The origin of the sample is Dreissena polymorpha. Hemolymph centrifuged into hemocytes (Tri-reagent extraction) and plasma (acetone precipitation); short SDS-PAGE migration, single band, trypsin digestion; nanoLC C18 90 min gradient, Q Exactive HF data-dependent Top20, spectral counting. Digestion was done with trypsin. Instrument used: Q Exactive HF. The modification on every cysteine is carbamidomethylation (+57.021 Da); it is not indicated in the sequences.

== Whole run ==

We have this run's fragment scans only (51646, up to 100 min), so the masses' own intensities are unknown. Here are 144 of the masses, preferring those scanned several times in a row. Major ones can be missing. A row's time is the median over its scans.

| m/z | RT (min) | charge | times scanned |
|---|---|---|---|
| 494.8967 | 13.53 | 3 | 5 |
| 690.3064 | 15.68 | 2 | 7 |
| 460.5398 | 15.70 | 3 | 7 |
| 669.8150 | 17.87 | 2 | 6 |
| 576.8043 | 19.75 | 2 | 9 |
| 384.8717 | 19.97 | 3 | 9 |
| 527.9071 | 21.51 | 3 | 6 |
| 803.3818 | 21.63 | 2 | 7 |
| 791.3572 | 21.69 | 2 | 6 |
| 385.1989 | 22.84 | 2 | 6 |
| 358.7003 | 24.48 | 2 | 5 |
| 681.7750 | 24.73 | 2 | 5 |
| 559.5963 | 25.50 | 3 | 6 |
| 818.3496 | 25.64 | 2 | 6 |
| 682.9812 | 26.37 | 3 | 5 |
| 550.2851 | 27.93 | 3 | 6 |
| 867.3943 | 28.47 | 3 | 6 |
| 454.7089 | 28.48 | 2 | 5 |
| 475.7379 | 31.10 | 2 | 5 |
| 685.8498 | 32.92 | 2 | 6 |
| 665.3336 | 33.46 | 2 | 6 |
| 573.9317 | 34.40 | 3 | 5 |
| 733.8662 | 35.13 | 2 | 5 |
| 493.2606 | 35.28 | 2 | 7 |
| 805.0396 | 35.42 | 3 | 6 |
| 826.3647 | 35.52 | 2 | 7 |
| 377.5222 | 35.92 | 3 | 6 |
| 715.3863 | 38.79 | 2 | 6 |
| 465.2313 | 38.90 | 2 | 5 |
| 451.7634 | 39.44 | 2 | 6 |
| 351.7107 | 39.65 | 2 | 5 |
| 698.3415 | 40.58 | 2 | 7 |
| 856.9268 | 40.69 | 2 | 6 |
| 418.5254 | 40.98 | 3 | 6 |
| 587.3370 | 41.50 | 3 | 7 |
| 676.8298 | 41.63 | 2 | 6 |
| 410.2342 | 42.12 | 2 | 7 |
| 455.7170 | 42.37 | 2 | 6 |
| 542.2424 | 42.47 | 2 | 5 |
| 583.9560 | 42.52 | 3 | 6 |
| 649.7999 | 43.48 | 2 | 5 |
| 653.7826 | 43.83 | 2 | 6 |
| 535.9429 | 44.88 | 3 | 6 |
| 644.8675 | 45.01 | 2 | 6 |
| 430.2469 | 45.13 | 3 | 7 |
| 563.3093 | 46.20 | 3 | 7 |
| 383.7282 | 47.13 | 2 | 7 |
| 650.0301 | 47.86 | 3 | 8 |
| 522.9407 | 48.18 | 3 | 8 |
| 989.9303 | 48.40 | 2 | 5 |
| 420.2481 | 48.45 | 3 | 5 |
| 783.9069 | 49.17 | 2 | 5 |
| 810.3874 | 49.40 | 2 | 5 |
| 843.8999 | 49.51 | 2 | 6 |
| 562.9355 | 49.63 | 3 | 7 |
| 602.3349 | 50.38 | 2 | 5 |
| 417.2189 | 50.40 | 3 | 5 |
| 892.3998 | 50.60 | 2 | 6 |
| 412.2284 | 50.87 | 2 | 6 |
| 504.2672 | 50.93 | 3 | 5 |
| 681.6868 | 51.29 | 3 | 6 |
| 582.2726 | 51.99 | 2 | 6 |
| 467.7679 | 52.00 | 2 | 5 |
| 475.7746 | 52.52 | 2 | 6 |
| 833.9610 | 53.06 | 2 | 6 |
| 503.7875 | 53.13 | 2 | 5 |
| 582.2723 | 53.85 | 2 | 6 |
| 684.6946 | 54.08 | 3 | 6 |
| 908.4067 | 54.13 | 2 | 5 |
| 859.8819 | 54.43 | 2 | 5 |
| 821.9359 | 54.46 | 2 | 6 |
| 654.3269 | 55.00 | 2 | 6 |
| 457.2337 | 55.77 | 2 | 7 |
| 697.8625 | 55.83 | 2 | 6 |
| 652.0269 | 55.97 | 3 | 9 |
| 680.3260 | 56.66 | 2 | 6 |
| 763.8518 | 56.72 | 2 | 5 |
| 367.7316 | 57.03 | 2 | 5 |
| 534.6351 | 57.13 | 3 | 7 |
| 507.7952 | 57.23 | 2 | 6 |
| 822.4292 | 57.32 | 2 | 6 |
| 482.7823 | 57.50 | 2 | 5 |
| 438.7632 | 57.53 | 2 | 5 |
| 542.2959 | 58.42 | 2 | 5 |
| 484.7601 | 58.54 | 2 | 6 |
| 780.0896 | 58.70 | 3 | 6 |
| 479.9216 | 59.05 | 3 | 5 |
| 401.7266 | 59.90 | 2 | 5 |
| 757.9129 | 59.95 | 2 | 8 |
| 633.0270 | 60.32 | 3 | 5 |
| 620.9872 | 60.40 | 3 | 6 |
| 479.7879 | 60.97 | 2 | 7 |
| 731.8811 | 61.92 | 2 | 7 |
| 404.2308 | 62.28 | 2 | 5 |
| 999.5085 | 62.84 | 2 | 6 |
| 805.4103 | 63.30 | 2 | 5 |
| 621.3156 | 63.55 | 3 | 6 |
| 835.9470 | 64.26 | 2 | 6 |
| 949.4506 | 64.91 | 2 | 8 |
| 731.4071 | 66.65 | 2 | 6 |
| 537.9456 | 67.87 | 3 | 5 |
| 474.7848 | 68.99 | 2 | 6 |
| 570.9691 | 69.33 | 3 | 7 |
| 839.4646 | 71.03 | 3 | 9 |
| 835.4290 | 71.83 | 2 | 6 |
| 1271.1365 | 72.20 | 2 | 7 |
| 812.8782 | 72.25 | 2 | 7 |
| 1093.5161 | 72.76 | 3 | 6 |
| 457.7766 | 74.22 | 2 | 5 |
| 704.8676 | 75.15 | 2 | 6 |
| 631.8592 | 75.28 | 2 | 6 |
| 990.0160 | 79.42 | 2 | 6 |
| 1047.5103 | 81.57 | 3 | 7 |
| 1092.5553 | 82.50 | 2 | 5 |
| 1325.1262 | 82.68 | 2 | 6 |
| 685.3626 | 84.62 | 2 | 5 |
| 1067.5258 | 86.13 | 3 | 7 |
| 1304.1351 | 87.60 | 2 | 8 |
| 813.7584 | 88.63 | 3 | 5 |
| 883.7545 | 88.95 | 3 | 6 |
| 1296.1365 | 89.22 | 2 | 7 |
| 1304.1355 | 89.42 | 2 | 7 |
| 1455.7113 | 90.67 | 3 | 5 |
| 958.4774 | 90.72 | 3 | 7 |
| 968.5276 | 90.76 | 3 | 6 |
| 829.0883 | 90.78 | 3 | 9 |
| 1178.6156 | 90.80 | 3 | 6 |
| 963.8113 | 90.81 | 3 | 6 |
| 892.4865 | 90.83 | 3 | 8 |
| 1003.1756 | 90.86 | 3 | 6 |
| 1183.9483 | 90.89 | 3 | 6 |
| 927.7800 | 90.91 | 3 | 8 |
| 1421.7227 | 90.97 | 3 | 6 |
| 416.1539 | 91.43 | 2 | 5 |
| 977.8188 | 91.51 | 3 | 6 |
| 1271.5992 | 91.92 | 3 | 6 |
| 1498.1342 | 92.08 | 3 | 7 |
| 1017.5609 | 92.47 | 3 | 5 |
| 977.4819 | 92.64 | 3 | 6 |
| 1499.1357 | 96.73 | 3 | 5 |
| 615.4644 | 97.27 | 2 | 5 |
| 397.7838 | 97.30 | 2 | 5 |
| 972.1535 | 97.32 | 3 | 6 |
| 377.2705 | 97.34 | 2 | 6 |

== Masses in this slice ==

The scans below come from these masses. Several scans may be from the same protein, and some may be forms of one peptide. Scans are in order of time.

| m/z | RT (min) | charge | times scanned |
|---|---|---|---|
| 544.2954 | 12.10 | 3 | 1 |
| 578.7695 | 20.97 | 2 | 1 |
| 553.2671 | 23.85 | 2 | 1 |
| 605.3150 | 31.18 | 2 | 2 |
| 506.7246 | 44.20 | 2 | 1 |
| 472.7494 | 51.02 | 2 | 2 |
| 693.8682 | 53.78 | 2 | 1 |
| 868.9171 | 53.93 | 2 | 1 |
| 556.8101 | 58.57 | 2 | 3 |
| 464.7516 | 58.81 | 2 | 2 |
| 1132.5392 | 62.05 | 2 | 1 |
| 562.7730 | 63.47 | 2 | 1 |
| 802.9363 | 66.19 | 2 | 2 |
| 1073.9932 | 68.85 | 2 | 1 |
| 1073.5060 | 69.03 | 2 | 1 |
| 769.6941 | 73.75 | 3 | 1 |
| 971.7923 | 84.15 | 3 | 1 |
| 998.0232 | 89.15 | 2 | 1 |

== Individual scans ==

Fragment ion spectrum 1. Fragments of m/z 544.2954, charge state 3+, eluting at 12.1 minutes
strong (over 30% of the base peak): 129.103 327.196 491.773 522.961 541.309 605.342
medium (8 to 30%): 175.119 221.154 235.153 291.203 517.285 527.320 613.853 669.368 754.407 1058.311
Top candidate: RRKPDSIEVQQM[Oxidation]K
Estimated probability: 99%
Labelled peaks: b10 2+ = 605.342 | b5 2+ = 327.196 | precursor-CH4SO 3+ = 522.961 | b8 2+ = 491.773 | y1-H2O = 129.103 | b9 2+ = 541.309 | b11 2+ = 669.368 | b3 2+ = 221.154

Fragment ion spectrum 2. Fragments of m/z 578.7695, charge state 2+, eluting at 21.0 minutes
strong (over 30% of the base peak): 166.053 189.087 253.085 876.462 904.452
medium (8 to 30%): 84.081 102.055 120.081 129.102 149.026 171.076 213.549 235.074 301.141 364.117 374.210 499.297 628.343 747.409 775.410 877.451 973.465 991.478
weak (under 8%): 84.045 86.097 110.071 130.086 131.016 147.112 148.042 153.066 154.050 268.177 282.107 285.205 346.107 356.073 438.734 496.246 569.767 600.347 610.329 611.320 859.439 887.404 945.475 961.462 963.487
Top candidate: KRVDEFESM[Oxidation]
Estimated probability: 99%
Labelled peaks: y1 = 166.053 | y2 = 253.085 | b7 = 904.452 | y2-CH4SO = 189.087 | a7 = 876.462 | imm(F) = 120.081 | b6 = 775.410 | b5 = 628.343 | b4 = 499.297 | imm(E) = 102.055 | imm(K-NH3) = 84.081 | y2-H2O = 235.074 | b8-H2O = 973.465 | b8 = 991.478 | y3-H2O = 364.117 | b5-H2O = 610.329 | b8 2+ = 496.246 | y1-H2O = 148.042 | a8 = 963.487 | a5 = 600.347 | precursor-H2O 2+ = 569.767 | b2 = 285.205 | b5-NH3 = 611.320 | imm(E-H2O) = 84.045 | b2-NH3 = 268.177

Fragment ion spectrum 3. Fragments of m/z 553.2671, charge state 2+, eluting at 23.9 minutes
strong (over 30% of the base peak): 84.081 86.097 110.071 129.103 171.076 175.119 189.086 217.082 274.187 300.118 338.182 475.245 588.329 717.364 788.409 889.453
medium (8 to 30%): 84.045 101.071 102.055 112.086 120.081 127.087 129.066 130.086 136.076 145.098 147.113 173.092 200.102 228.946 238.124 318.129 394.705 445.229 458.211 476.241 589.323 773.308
Top candidate: TDTAELHYR
Estimated probability: 99%
Labelled peaks: b2 = 217.082 | y1 = 175.119 | imm(L/I) = 86.097 | y7 = 889.453 | y5 = 717.364 | y6 = 788.409 | y4 = 588.329 | a2 = 189.086 | y3 = 475.245 | y2 = 338.182 | imm(H) = 110.071 | b3-H2O = 300.118 | TA internal = 173.092 | y3-NH3 = 458.211 | imm(Y) = 136.076 | TA-CO internal = 145.098 | y6 2+ = 394.705 | b3 = 318.129 | imm(E-H2O) = 84.045 | y7 2+ = 445.229 | imm(E) = 102.055 | imm(R-NH3) = 112.086

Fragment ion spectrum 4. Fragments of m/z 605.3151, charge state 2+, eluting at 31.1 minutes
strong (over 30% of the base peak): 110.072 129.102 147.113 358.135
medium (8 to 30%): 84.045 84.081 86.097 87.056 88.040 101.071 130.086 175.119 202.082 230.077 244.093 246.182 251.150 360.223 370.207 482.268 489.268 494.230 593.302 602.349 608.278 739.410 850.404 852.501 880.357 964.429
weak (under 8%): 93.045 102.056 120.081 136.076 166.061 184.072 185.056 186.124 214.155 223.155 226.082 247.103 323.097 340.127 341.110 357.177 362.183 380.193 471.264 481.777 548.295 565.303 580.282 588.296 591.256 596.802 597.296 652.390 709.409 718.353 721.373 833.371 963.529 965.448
Top candidate: NDQLHLENVK
Estimated probability: 99%
Labelled peaks: imm(H) = 110.072 | y1 = 147.113 | y1-H2O = 129.102 | b3 = 358.135 | y6 = 739.410 | imm(K-NH3) = 84.081 | y1-NH3 = 130.086 | imm(Q) = 101.071 | y5 = 602.349 | imm(L/I) = 86.097 | b2 = 230.077 | y4 = 489.268 | LH internal = 251.150 | y7 = 852.501 | imm(E-H2O) = 84.045 | y8-NH3 2+ = 482.268 | a1 = 87.056 | y2 = 246.182 | b5 = 608.278 | imm(D) = 88.040 | y3 = 360.223 | b7 = 850.404 | DQ internal = 244.093 | a2 = 202.082 | y6 2+ = 370.207 | DQL internal = 357.177 | HLE-H2O internal = 362.183 | b3-NH3 = 341.110 | a5 = 580.282 | precursor-NH3 2+ = 596.802 | y9 2+ = 548.295 | HLE internal = 380.193 | LH-CO internal = 223.155 | y8-H2O 2+ = 481.777 | b7-NH3 = 833.371 | b5-NH3 = 591.256 | b3-H2O = 340.127 | y8-NH3 = 963.529 | imm(E) = 102.056

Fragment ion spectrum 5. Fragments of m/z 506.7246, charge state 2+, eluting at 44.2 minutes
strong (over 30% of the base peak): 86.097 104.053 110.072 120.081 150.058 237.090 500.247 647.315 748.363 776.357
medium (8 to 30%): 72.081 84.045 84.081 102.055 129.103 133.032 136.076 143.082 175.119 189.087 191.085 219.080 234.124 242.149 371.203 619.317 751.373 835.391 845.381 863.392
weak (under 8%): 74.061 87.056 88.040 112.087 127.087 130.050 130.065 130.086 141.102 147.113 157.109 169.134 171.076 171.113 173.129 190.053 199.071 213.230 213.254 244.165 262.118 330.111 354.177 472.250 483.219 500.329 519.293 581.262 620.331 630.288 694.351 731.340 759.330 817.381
Top candidate: RVDEFESM
Estimated probability: 99%
Labelled peaks: y1 = 150.058 | y2 = 237.090 | b6 = 776.357 | imm(F) = 120.081 | b4 = 500.247 | a6 = 748.363 | b5 = 647.315 | imm(M) = 104.053 | b3 = 371.203 | imm(E) = 102.055 | imm(E-H2O) = 84.045 | a5 = 619.317 | a7 = 835.391 | y2-H2O = 219.080 | b7 = 863.392 | imm(V) = 72.081 | b7-H2O = 845.381 | b4-NH3 = 483.219 | imm(D) = 88.040 | a4 = 472.250 | b6-NH3 = 759.330 | imm(R-NH3) = 112.087 | b3-NH3 = 354.177 | b5-NH3 = 630.288

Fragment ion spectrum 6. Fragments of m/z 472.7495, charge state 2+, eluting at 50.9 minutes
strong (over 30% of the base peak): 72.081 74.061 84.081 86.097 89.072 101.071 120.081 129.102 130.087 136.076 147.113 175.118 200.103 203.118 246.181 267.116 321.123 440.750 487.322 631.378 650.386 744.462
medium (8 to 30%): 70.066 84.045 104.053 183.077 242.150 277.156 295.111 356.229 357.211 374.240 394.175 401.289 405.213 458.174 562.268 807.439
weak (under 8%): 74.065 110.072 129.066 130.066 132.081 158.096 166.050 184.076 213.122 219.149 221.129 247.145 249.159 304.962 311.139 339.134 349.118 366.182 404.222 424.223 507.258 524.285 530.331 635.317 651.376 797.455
Top candidate: M[Oxidation]FYLQVK
Estimated probability: 99%
Labelled peaks: imm(L/I) = 86.097 | a2 = 267.116 | imm(V) = 72.081 | y1 = 147.113 | y1-H2O = 129.102 | imm(F) = 120.081 | imm(Y) = 136.076 | imm(K-NH3) = 84.081 | y5 = 650.386 | y2 = 246.181 | precursor-CH4SO 2+ = 440.750 | y1-NH3 = 130.087 | y4 = 487.322 | imm(Q) = 101.071 | y3-NH3 = 357.211 | YLQ internal = 405.213 | LQ internal = 242.150 | b2 = 295.111 | imm(Q-NH3) = 84.045 | y3-H2O = 356.229 | y3 = 374.240 | b3-CH4SO = 394.175 | imm(M) = 104.053 | b3 = 458.174 | YL internal = 277.156 | b5-CH4SO = 635.317 | b4-CH4SO = 507.258 | FY internal = 311.139 | FYL internal = 424.223 | y6 = 797.455 | YL-CO internal = 249.159

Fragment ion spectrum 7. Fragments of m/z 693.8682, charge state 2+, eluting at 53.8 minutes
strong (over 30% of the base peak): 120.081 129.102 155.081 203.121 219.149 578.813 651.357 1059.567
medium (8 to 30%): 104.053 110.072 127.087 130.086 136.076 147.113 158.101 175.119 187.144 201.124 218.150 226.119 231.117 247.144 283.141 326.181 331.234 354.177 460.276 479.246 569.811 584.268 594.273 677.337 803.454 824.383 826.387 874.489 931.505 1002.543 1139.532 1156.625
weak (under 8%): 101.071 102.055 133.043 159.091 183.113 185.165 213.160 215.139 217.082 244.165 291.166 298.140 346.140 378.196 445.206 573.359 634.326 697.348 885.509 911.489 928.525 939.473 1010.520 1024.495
Top candidate: MVPGAGATEIELAK
Estimated probability: 99%
Labelled peaks: y12 2+ = 578.813 | a2 = 203.121 | y1-H2O = 129.102 | y11 = 1059.567 | PGA internal = 226.119 | y9 = 931.505 | y12 = 1156.625 | y10 = 1002.543 | y1 = 147.113 | y7 = 803.454 | y2 = 218.150 | y2-NH3 = 201.124 | PGAG internal = 283.141 | b2 = 231.117 | y8 = 874.489 | PGAGA internal = 354.177 | y12-H2O 2+ = 569.811 | imm(M) = 104.053 | y3 = 331.234 | y1-NH3 = 130.086 | y4 = 460.276 | y5 = 573.359 | imm(E) = 102.055

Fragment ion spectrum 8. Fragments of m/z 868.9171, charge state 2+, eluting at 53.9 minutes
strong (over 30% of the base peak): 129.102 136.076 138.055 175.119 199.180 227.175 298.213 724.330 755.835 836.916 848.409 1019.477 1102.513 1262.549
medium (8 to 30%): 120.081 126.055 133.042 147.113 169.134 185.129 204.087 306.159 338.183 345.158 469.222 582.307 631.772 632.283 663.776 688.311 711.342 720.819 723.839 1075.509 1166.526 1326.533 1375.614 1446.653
Top candidate: ILALCM[Oxidation]GNHELYMR
Estimated probability: 99%
Labelled peaks: b3 = 298.213 | b2 = 227.175 | a2 = 199.180 | y10-CH4SO = 1262.549 | y8 = 1019.477 | y1 = 175.119 | y9-CH4SO = 1102.513 | y12 2+ = 755.835 | y6 = 848.409 | imm(Y) = 136.076 | precursor-CH4SO 2+ = 836.916 | y10-CH4SO 2+ = 631.772 | y4 = 582.307 | y12-CH4SO = 1446.653 | y12-CH4SO 2+ = 723.839 | LA internal = 185.129 | y5 = 711.342 | y10 = 1326.533 | y3 = 469.222 | y2 = 306.159 | y9 = 1166.526 | ALC internal = 345.158 | y10 2+ = 663.776 | imm(C(cam)) = 133.042

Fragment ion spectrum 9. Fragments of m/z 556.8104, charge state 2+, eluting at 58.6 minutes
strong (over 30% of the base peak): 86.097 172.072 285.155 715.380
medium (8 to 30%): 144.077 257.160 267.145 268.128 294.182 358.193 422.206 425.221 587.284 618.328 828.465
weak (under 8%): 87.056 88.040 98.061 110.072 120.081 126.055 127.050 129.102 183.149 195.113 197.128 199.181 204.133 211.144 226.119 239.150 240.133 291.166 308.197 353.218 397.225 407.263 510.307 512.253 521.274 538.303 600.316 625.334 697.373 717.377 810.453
Top candidate: NGILPPVMSGK
Estimated probability: 99%
Labelled peaks: y7 = 715.380 | b3 = 285.155 | imm(L/I) = 86.097 | b2 = 172.072 | y8 = 828.465 | y6 = 618.328 | y7 2+ = 358.193 | b3-NH3 = 268.128 | y4 = 422.206 | a3 = 257.160 | a2 = 144.077 | PPVM internal = 425.221 | PPV internal = 294.182 | b3-H2O = 267.145 | y7-H2O = 697.373 | y3 = 291.166 | LP internal = 211.144 | LP-CO internal = 183.149 | PPVMS internal = 512.253 | LPPV internal = 407.263 | PV internal = 197.128 | PP internal = 195.113 | a1 = 87.056 | LPP internal = 308.197 | y1-H2O = 129.102 | y8-H2O = 810.453 | y2 = 204.133 | y6-H2O = 600.316 | y5 = 521.274

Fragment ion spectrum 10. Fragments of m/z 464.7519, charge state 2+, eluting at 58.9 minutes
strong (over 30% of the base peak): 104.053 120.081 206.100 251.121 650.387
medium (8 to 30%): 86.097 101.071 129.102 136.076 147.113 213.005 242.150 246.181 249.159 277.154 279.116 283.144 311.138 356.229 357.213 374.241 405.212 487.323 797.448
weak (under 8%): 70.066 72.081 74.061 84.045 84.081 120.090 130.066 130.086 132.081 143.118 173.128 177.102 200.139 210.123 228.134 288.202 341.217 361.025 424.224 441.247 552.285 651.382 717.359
Compared with scan 6, this peptide measures about 16.00 Da lighter. Recurring here: scan 6's y1, y2, y3, y4, y5 and y6. Moved by the same mass: that scan's b2 to 279.116.
Top candidate: MFYLQVK
Estimated probability: 99%
Labelled peaks: imm(M) = 104.053 | a2 = 251.121 | y5 = 650.387 | imm(F) = 120.081 | YLQ internal = 405.212 | imm(Q) = 101.071 | imm(L/I) = 86.097 | imm(Y) = 136.076 | y4 = 487.323 | FY internal = 311.138 | y2 = 246.181 | LQ internal = 242.150 | y3-NH3 = 357.213 | FY-CO internal = 283.144 | y3 = 374.241 | y6 = 797.448 | y1 = 147.113 | y1-H2O = 129.102 | YL-CO internal = 249.159 | y3-H2O = 356.229 | b2 = 279.116 | YL internal = 277.154 | y1-NH3 = 130.086 | imm(V) = 72.081 | FYL internal = 424.224 | QV-CO internal = 200.139 | QV internal = 228.134 | imm(Q-NH3) = 84.045 | imm(K-NH3) = 84.081 | LQV internal = 341.217 | FYLQ internal = 552.285

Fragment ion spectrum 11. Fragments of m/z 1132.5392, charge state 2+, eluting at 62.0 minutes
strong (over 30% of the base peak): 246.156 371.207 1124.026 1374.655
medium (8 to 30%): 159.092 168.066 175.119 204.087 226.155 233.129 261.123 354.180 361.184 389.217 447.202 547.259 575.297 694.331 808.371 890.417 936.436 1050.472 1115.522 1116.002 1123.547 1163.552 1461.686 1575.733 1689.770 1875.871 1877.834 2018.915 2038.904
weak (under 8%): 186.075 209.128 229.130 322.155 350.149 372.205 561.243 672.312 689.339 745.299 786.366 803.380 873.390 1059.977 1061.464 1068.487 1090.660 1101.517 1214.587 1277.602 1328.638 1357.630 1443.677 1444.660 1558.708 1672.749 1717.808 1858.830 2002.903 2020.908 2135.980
Top candidate: KPYWNNSPNINQNFWDAR
Estimated probability: 99%
Labelled peaks: y2 = 246.156 | y11 = 1374.655 | b3-H2O = 371.207 | precursor-NH3 2+ = 1124.026 | y12 = 1461.686 | y14 = 1689.770 | y15 = 1875.871 | y8 = 1050.472 | y13 = 1575.733 | y1 = 175.119 | PY internal = 261.123 | b7 = 890.417 | b3 = 389.217 | b2 = 226.155 | b4 = 575.297 | y6 = 808.371 | y4 = 547.259 | y7 = 936.436 | y16 = 2038.904 | y3 = 361.184 | PYW internal = 447.202 | y5 = 694.331 | y9 = 1163.552 | imm(W) = 159.092 | PY-CO internal = 233.129 | b16 = 2018.915 | y11-NH3 = 1357.630 | b5 = 689.339 | y17 = 2135.980 | b7-NH3 = 873.390 | b6 = 803.380 | PYWN internal = 561.243 | y17-NH3 2+ = 1059.977 | b5-NH3 = 672.312 | y13-NH3 = 1558.708 | y17 2+ = 1068.487 | y14-NH3 = 1672.749 | y15-NH3 = 1858.830 | y12-NH3 = 1444.660 | YW internal = 350.149 | b10 = 1214.587 | y16-H2O = 2020.908 | b6-NH3 = 786.366 | b9 = 1101.517 | y10 = 1277.602 | y12-H2O = 1443.677 | b2-NH3 = 209.128 | y2-NH3 = 229.130 | b11 = 1328.638 | YW-CO internal = 322.155 | b14 = 1717.808

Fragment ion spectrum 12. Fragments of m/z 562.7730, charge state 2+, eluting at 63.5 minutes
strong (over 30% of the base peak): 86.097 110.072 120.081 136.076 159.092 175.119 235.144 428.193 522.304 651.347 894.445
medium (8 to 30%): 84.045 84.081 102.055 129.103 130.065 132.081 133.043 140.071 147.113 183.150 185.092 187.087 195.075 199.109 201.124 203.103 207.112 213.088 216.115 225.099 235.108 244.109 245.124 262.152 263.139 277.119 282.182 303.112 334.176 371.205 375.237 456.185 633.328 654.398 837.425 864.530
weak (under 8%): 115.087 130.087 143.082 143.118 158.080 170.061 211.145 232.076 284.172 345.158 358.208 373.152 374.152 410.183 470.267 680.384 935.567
Top candidate: ETGWEFISR
Estimated probability: 99%
Labelled peaks: y5 = 651.347 | imm(L/I) = 86.097 | y4 = 522.304 | imm(W) = 159.092 | y7 = 894.445 | imm(F) = 120.081 | y1 = 175.119 | GW internal = 244.109 | y2 = 262.152 | y3 = 375.237 | GW-CO internal = 216.115 | a2 = 203.103 | b4-H2O = 456.185 | y2-NH3 = 245.124 | b2-H2O = 213.088 | imm(E-H2O) = 84.045 | y6 = 837.425 | a1 = 102.055 | IS internal = 201.124 | EF internal = 277.119 | TGW internal = 345.158 | GWE internal = 373.152 | y3-NH3 = 358.208

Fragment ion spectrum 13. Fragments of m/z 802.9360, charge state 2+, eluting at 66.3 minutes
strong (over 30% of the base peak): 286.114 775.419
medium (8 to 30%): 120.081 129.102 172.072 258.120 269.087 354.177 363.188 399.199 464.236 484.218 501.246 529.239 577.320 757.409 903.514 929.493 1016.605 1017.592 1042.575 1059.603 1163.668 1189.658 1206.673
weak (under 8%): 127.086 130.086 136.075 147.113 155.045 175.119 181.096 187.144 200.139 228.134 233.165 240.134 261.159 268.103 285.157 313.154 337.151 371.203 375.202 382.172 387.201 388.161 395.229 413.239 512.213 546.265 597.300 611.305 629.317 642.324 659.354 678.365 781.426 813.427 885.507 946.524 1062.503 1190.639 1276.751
Top candidate: NGNLFLK[Carbamyl]PTLTSEK
Estimated probability: 90%
Labelled peaks: y7 = 775.419 | b3 = 286.114 | b2 = 172.072 | b4 = 399.199 | imm(F) = 120.081 | y4 = 464.236 | y1-H2O = 129.102 | y8-NH3 = 929.493 | y10 = 1206.673 | y9 = 1059.603 | a3 = 258.120 | b3-NH3 = 269.087 | b5-NH3 = 529.239 | y5 = 577.320 | y7-H2O = 757.409 | y9-NH3 = 1042.575 | y3 = 363.188 | y1 = 147.113 | LF internal = 261.159 | y8 = 946.524 | b4-NH3 = 382.172 | NL-CO internal = 200.139 | PTLTSE internal = 629.317 | y6 = 678.365 | b5 = 546.265 | GNL internal = 285.157 | b6-NH3 = 642.324 | LF-CO internal = 233.165 | y1-NH3 = 130.086 | b3-H2O = 268.103 | NL internal = 228.134 | PTLT internal = 413.239 | a4 = 371.203 | b2-NH3 = 155.045 | b6 = 659.354 | NLF internal = 375.202 | b7-NH3 = 813.427

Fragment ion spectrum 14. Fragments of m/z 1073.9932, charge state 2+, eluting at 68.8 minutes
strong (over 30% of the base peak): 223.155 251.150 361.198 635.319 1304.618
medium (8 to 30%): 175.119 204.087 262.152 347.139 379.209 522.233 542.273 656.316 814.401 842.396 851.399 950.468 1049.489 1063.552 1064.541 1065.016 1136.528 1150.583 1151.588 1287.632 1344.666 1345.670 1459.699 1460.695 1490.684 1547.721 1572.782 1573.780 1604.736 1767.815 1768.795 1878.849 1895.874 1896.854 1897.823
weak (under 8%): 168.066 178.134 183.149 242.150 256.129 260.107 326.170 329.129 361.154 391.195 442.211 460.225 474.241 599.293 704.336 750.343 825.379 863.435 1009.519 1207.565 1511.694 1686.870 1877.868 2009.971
Top candidate: HLQYGGWPASGEIDIMESR picked at isotope +1
Estimated probability: 40%
Competing matches: other 60%
Labelled peaks: y12 = 1304.618 | b2 = 251.150 | b3-H2O = 361.198 | a2 = 223.155 | y5 = 635.319 | b7 = 842.396 | y16 = 1767.815 | y15 = 1604.736 | a7 = 814.401 | y17 = 1895.874 | y2 = 262.152 | y17-NH3 = 1878.849 | b3 = 379.209 | y10 = 1136.528 | y1 = 175.119 | y14 = 1547.721 | y9 = 1049.489 | b4 = 542.273 | y4 = 522.233 | b6 = 656.316 | y13 = 1490.684 | WPAS internal = 442.211 | y11 = 1207.565 | y7 = 863.435 | y6 = 750.343 | b14 = 1511.694 | PAS internal = 256.129 | y3 = 391.195 | LQ internal = 242.150 | y17-H2O = 1877.868 | b5 = 599.293

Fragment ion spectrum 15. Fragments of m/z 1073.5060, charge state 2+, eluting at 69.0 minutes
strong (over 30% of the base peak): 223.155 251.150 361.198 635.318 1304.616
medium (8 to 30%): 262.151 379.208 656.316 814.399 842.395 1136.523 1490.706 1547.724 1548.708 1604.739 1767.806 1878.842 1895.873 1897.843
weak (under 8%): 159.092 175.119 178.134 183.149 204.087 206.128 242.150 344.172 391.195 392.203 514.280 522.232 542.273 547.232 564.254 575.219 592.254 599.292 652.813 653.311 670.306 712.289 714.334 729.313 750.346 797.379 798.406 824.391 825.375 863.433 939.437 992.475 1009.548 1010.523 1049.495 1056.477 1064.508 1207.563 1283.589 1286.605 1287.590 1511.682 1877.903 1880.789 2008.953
Top candidate: HLQYGGWPASGEIDIMESR
Estimated probability: 99%
Labelled peaks: y12 = 1304.616 | b2 = 251.150 | b3-H2O = 361.198 | a2 = 223.155 | y5 = 635.318 | y15 = 1604.739 | y16 = 1767.806 | b7 = 842.395 | a7 = 814.399 | y2 = 262.151 | y17 = 1895.873 | y17-NH3 = 1878.842 | b3 = 379.208 | y14 = 1547.724 | y10 = 1136.523 | b6 = 656.316 | y13 = 1490.706 | y7 = 863.433 | y9 = 1049.495 | b4 = 542.273 | y11 = 1207.563 | y6 = 750.346 | b5 = 599.292 | y4 = 522.232 | a4 = 514.280 | y1 = 175.119 | b14 = 1511.682 | y18 = 2008.953 | y12-NH3 = 1287.590 | imm(W) = 159.092 | y12-H2O = 1286.605 | LQ internal = 242.150 | y3 = 391.195 | precursor-H2O 2+ = 1064.508 | b7-H2O = 824.391 | b7-NH3 = 825.375 | b12 = 1283.589 | b8 = 939.437 | y12 2+ M+1 = 653.311 | y12 2+ = 652.813 | y8 = 992.475

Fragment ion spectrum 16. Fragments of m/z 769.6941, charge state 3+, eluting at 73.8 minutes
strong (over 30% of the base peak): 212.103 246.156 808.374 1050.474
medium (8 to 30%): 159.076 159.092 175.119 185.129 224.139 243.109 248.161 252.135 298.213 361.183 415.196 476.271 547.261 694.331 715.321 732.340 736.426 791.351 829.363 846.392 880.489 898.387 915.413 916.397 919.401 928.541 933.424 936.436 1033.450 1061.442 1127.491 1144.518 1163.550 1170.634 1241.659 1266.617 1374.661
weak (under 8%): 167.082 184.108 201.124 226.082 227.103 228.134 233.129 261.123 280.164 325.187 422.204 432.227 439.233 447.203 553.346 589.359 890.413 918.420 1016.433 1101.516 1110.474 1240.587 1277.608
Compared with scan 11, the neutral mass is about 43.00 Da heavier. The peaks in common include that scan's y4, y5, y6, y7, y8, y9, y10 and y11. Shifted by that mass: scan 11's b5 to 732.340, b6 to 846.392, b7 to 933.424, b9 to 1144.518.
Top candidate: [Carbamyl]-KPYWNNSPNINQNFWDAR
Estimated probability: 85%
Competing matches: K[Carbamyl]PYWNNSPNINQNFWDAR 5%
Labelled peaks under the best match: y2 = 246.156 | y8 = 1050.474 | y6 = 808.374 | PN internal = 212.103 | y4 = 547.261 | y1 = 175.119 | y5 = 694.331 | y7 = 936.436 | y3 = 361.183 | y8-NH3 = 1033.450 | b7-NH3 = 916.397 | b9-NH3 = 1127.491 | y7-NH3 = 919.401 | y9 = 1163.550 | b7 = 933.424 | b5 = 732.340 | imm(W) = 159.092 | b6-NH3 = 829.363 | b3-NH3 = 415.196 | b9 = 1144.518 | y11 = 1374.661 | NQ internal = 243.109 | b2-NH3 = 252.135 | b7-H2O = 915.413 | y6-NH3 = 791.351 | b6 = 846.392 | b5-NH3 = 715.321 | PY internal = 261.123 | y10 = 1277.608 | NI internal = 228.134 | PNI internal = 325.187 | PN-CO internal = 184.108 | y7-H2O = 918.420 | PYW internal = 447.203 | b3 = 432.227 | PY-CO internal = 233.129 | PNIN internal = 439.233 | b10-NH3 = 1240.587

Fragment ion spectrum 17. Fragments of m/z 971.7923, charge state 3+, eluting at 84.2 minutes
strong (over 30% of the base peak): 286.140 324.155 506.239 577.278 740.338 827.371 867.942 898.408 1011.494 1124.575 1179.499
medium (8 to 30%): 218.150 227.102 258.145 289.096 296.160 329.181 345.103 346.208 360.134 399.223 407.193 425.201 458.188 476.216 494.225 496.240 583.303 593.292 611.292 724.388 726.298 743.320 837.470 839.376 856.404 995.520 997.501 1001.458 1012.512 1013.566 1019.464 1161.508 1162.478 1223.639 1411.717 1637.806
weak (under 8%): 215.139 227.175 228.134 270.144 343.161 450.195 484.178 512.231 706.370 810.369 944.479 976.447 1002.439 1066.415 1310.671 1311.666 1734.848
Top candidate: DGILNDDIYCPPETSVLLASYACQAK
Estimated probability: 99%
Labelled peaks: y8 = 898.408 | y7 = 827.371 | y9 = 1011.494 | y4 = 506.239 | PPE internal = 324.155 | b3 = 286.140 | b10 = 1179.499 | y16 2+ = 867.942 | y10 = 1124.575 | y5 = 577.278 | y6 = 740.338 | PPET internal = 425.201 | b10-NH3 = 1162.478 | b9 = 1019.464 | b8 = 856.404 | b8-NH3 = 839.376 | b7 = 743.320 | y2 = 218.150 | b7-NH3 = 726.298 | ACQ internal = 360.134 | LNDD internal = 458.188 | y3 = 346.208 | b4 = 399.223 | CQ internal = 289.096 | y3-NH3 = 329.181 | NDD internal = 345.103 | PE internal = 227.102 | b5-NH3 = 496.240 | a3 = 258.145 | y13 = 1411.717 | y11 = 1223.639 | b9-H2O = 1001.458 | y15 = 1637.806 | b9-NH3 = 1002.439 | LN internal = 228.134 | y12 M+1 = 1311.666 | PPETS internal = 512.231 | IL internal = 227.175 | y13 2+ = 706.370 | LND internal = 343.161 | y12 = 1310.671

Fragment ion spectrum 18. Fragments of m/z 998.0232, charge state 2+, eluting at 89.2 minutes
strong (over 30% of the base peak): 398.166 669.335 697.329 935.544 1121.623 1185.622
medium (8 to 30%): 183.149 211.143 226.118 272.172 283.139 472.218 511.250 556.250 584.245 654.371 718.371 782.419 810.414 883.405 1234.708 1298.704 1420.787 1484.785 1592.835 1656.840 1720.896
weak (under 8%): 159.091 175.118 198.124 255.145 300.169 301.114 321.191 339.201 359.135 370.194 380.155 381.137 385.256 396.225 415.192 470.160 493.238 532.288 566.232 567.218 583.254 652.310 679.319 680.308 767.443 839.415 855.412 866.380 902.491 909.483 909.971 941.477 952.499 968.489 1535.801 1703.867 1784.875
Top candidate: IPQGDWIWPAIWM[Oxidation]LPR
Estimated probability: 99%
Labelled peaks: y8-CH4SO = 935.544 | y9-CH4SO = 1121.623 | y9 = 1185.622 | PQGD internal = 398.166 | b6 = 697.329 | a6 = 669.335 | y10-CH4SO = 1234.708 | PQGDW internal = 584.245 | y13-CH4SO = 1592.835 | y10 = 1298.704 | y11-CH4SO = 1420.787 | y2 = 272.172 | b5 = 511.250 | PQG internal = 283.139 | y5 = 718.371 | b7 = 810.414 | a2 = 183.149 | y5-CH4SO = 654.371 | y11 = 1484.785 | a7 = 782.419 | b2 = 211.143 | y14-CH4SO = 1720.896 | y13 = 1656.840 | GDWI internal = 472.218 | y7 = 902.491 | b6-H2O = 679.319 | imm(W) = 159.091 | y3 = 385.256 | b3 = 339.201 | b6-NH3 = 680.308 | GDW internal = 359.135 | b3-H2O = 321.191 | y1 = 175.118 | y2-NH3 = 255.145 | QGD internal = 301.114 | b4 = 396.225 | y15 2+ = 941.477 | b5-H2O = 493.238 | y4 = 532.288 | y14 = 1784.875

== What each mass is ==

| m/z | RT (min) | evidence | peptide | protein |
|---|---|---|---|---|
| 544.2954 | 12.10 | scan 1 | RRKPDSIEVQQM[Oxidation]K | FERM domain-containing protein (A0A9D4CQT9) |
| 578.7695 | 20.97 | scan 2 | KRVDEFESM[Oxidation] | FERM domain-containing protein (A0A9D4CQT9) |
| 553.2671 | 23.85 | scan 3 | TDTAELHYR | Proteasome subunit beta (A0A9D4DZV2) |
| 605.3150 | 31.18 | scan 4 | NDQLHLENVK | FERM domain-containing protein (A0A9D4CQT9) |
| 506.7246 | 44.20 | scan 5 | RVDEFESM | FERM domain-containing protein (A0A9D4CQT9) |
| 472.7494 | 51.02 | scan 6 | M[Oxidation]FYLQVK | FERM domain-containing protein (A0A9D4CQT9) |
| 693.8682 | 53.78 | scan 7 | MVPGAGATEIELAK | T-complex protein 1 subunit theta (A0A9D4I0I3) |
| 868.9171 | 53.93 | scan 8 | ILALCM[Oxidation]GNHELYMR | FERM domain-containing protein (A0A9D4CQT9) |
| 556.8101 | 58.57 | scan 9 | NGILPPVMSGK | GH16 domain-containing protein (A0A9D4DRI8) |
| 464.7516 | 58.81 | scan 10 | MFYLQVK | FERM domain-containing protein (A0A9D4CQT9) |
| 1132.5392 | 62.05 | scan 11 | KPYWNNSPNINQNFWDAR | GH16 domain-containing protein (A0A9D4DRI8) |
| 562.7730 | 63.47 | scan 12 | ETGWEFISR | Proteasome subunit beta (A0A9D4DZV2) |
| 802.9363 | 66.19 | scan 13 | NGNLFLK[Carbamyl]PTLTSEK | GH16 domain-containing protein (A0A9D4DRI8) |
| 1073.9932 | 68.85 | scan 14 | HLQYGGWPASGEIDIMESR picked at isotope +1 (only a guess) | GH16 domain-containing protein (A0A9D4DRI8), if the peptide is right |
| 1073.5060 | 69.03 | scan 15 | HLQYGGWPASGEIDIMESR | GH16 domain-containing protein (A0A9D4DRI8) |
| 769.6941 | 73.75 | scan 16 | [Carbamyl]-KPYWNNSPNINQNFWDAR (site uncertain) | GH16 domain-containing protein (A0A9D4DRI8) |
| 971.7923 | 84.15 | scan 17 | DGILNDDIYCPPETSVLLASYACQAK | FERM domain-containing protein (A0A9D4CQT9) |
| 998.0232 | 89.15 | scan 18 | IPQGDWIWPAIWM[Oxidation]LPR | GH16 domain-containing protein (A0A9D4DRI8) |

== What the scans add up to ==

- Scans 1, 2, 4, 5, 6, 8, 10 and 17: 7 peptides of FERM domain-containing protein (DPMN_055454, A0A9D4CQT9). These scans cover residues 101-133, 280-306, 530-539 and 558-566 of its 566 residues.
- Scans 3 and 12: 2 peptides of Proteasome subunit beta (DPMN_171517, A0A9D4DZV2). These scans cover residues 261-278 of its 286 residues.
- Scans 9, 11, 13, 15, 16 and 18: 5 peptides of GH16 domain-containing protein (DPMN_188878, A0A9D4DRI8). These scans cover residues 193-206, 240-250, 268-302 and 432-449 of its 473 residues. Scan 14 may belong here too.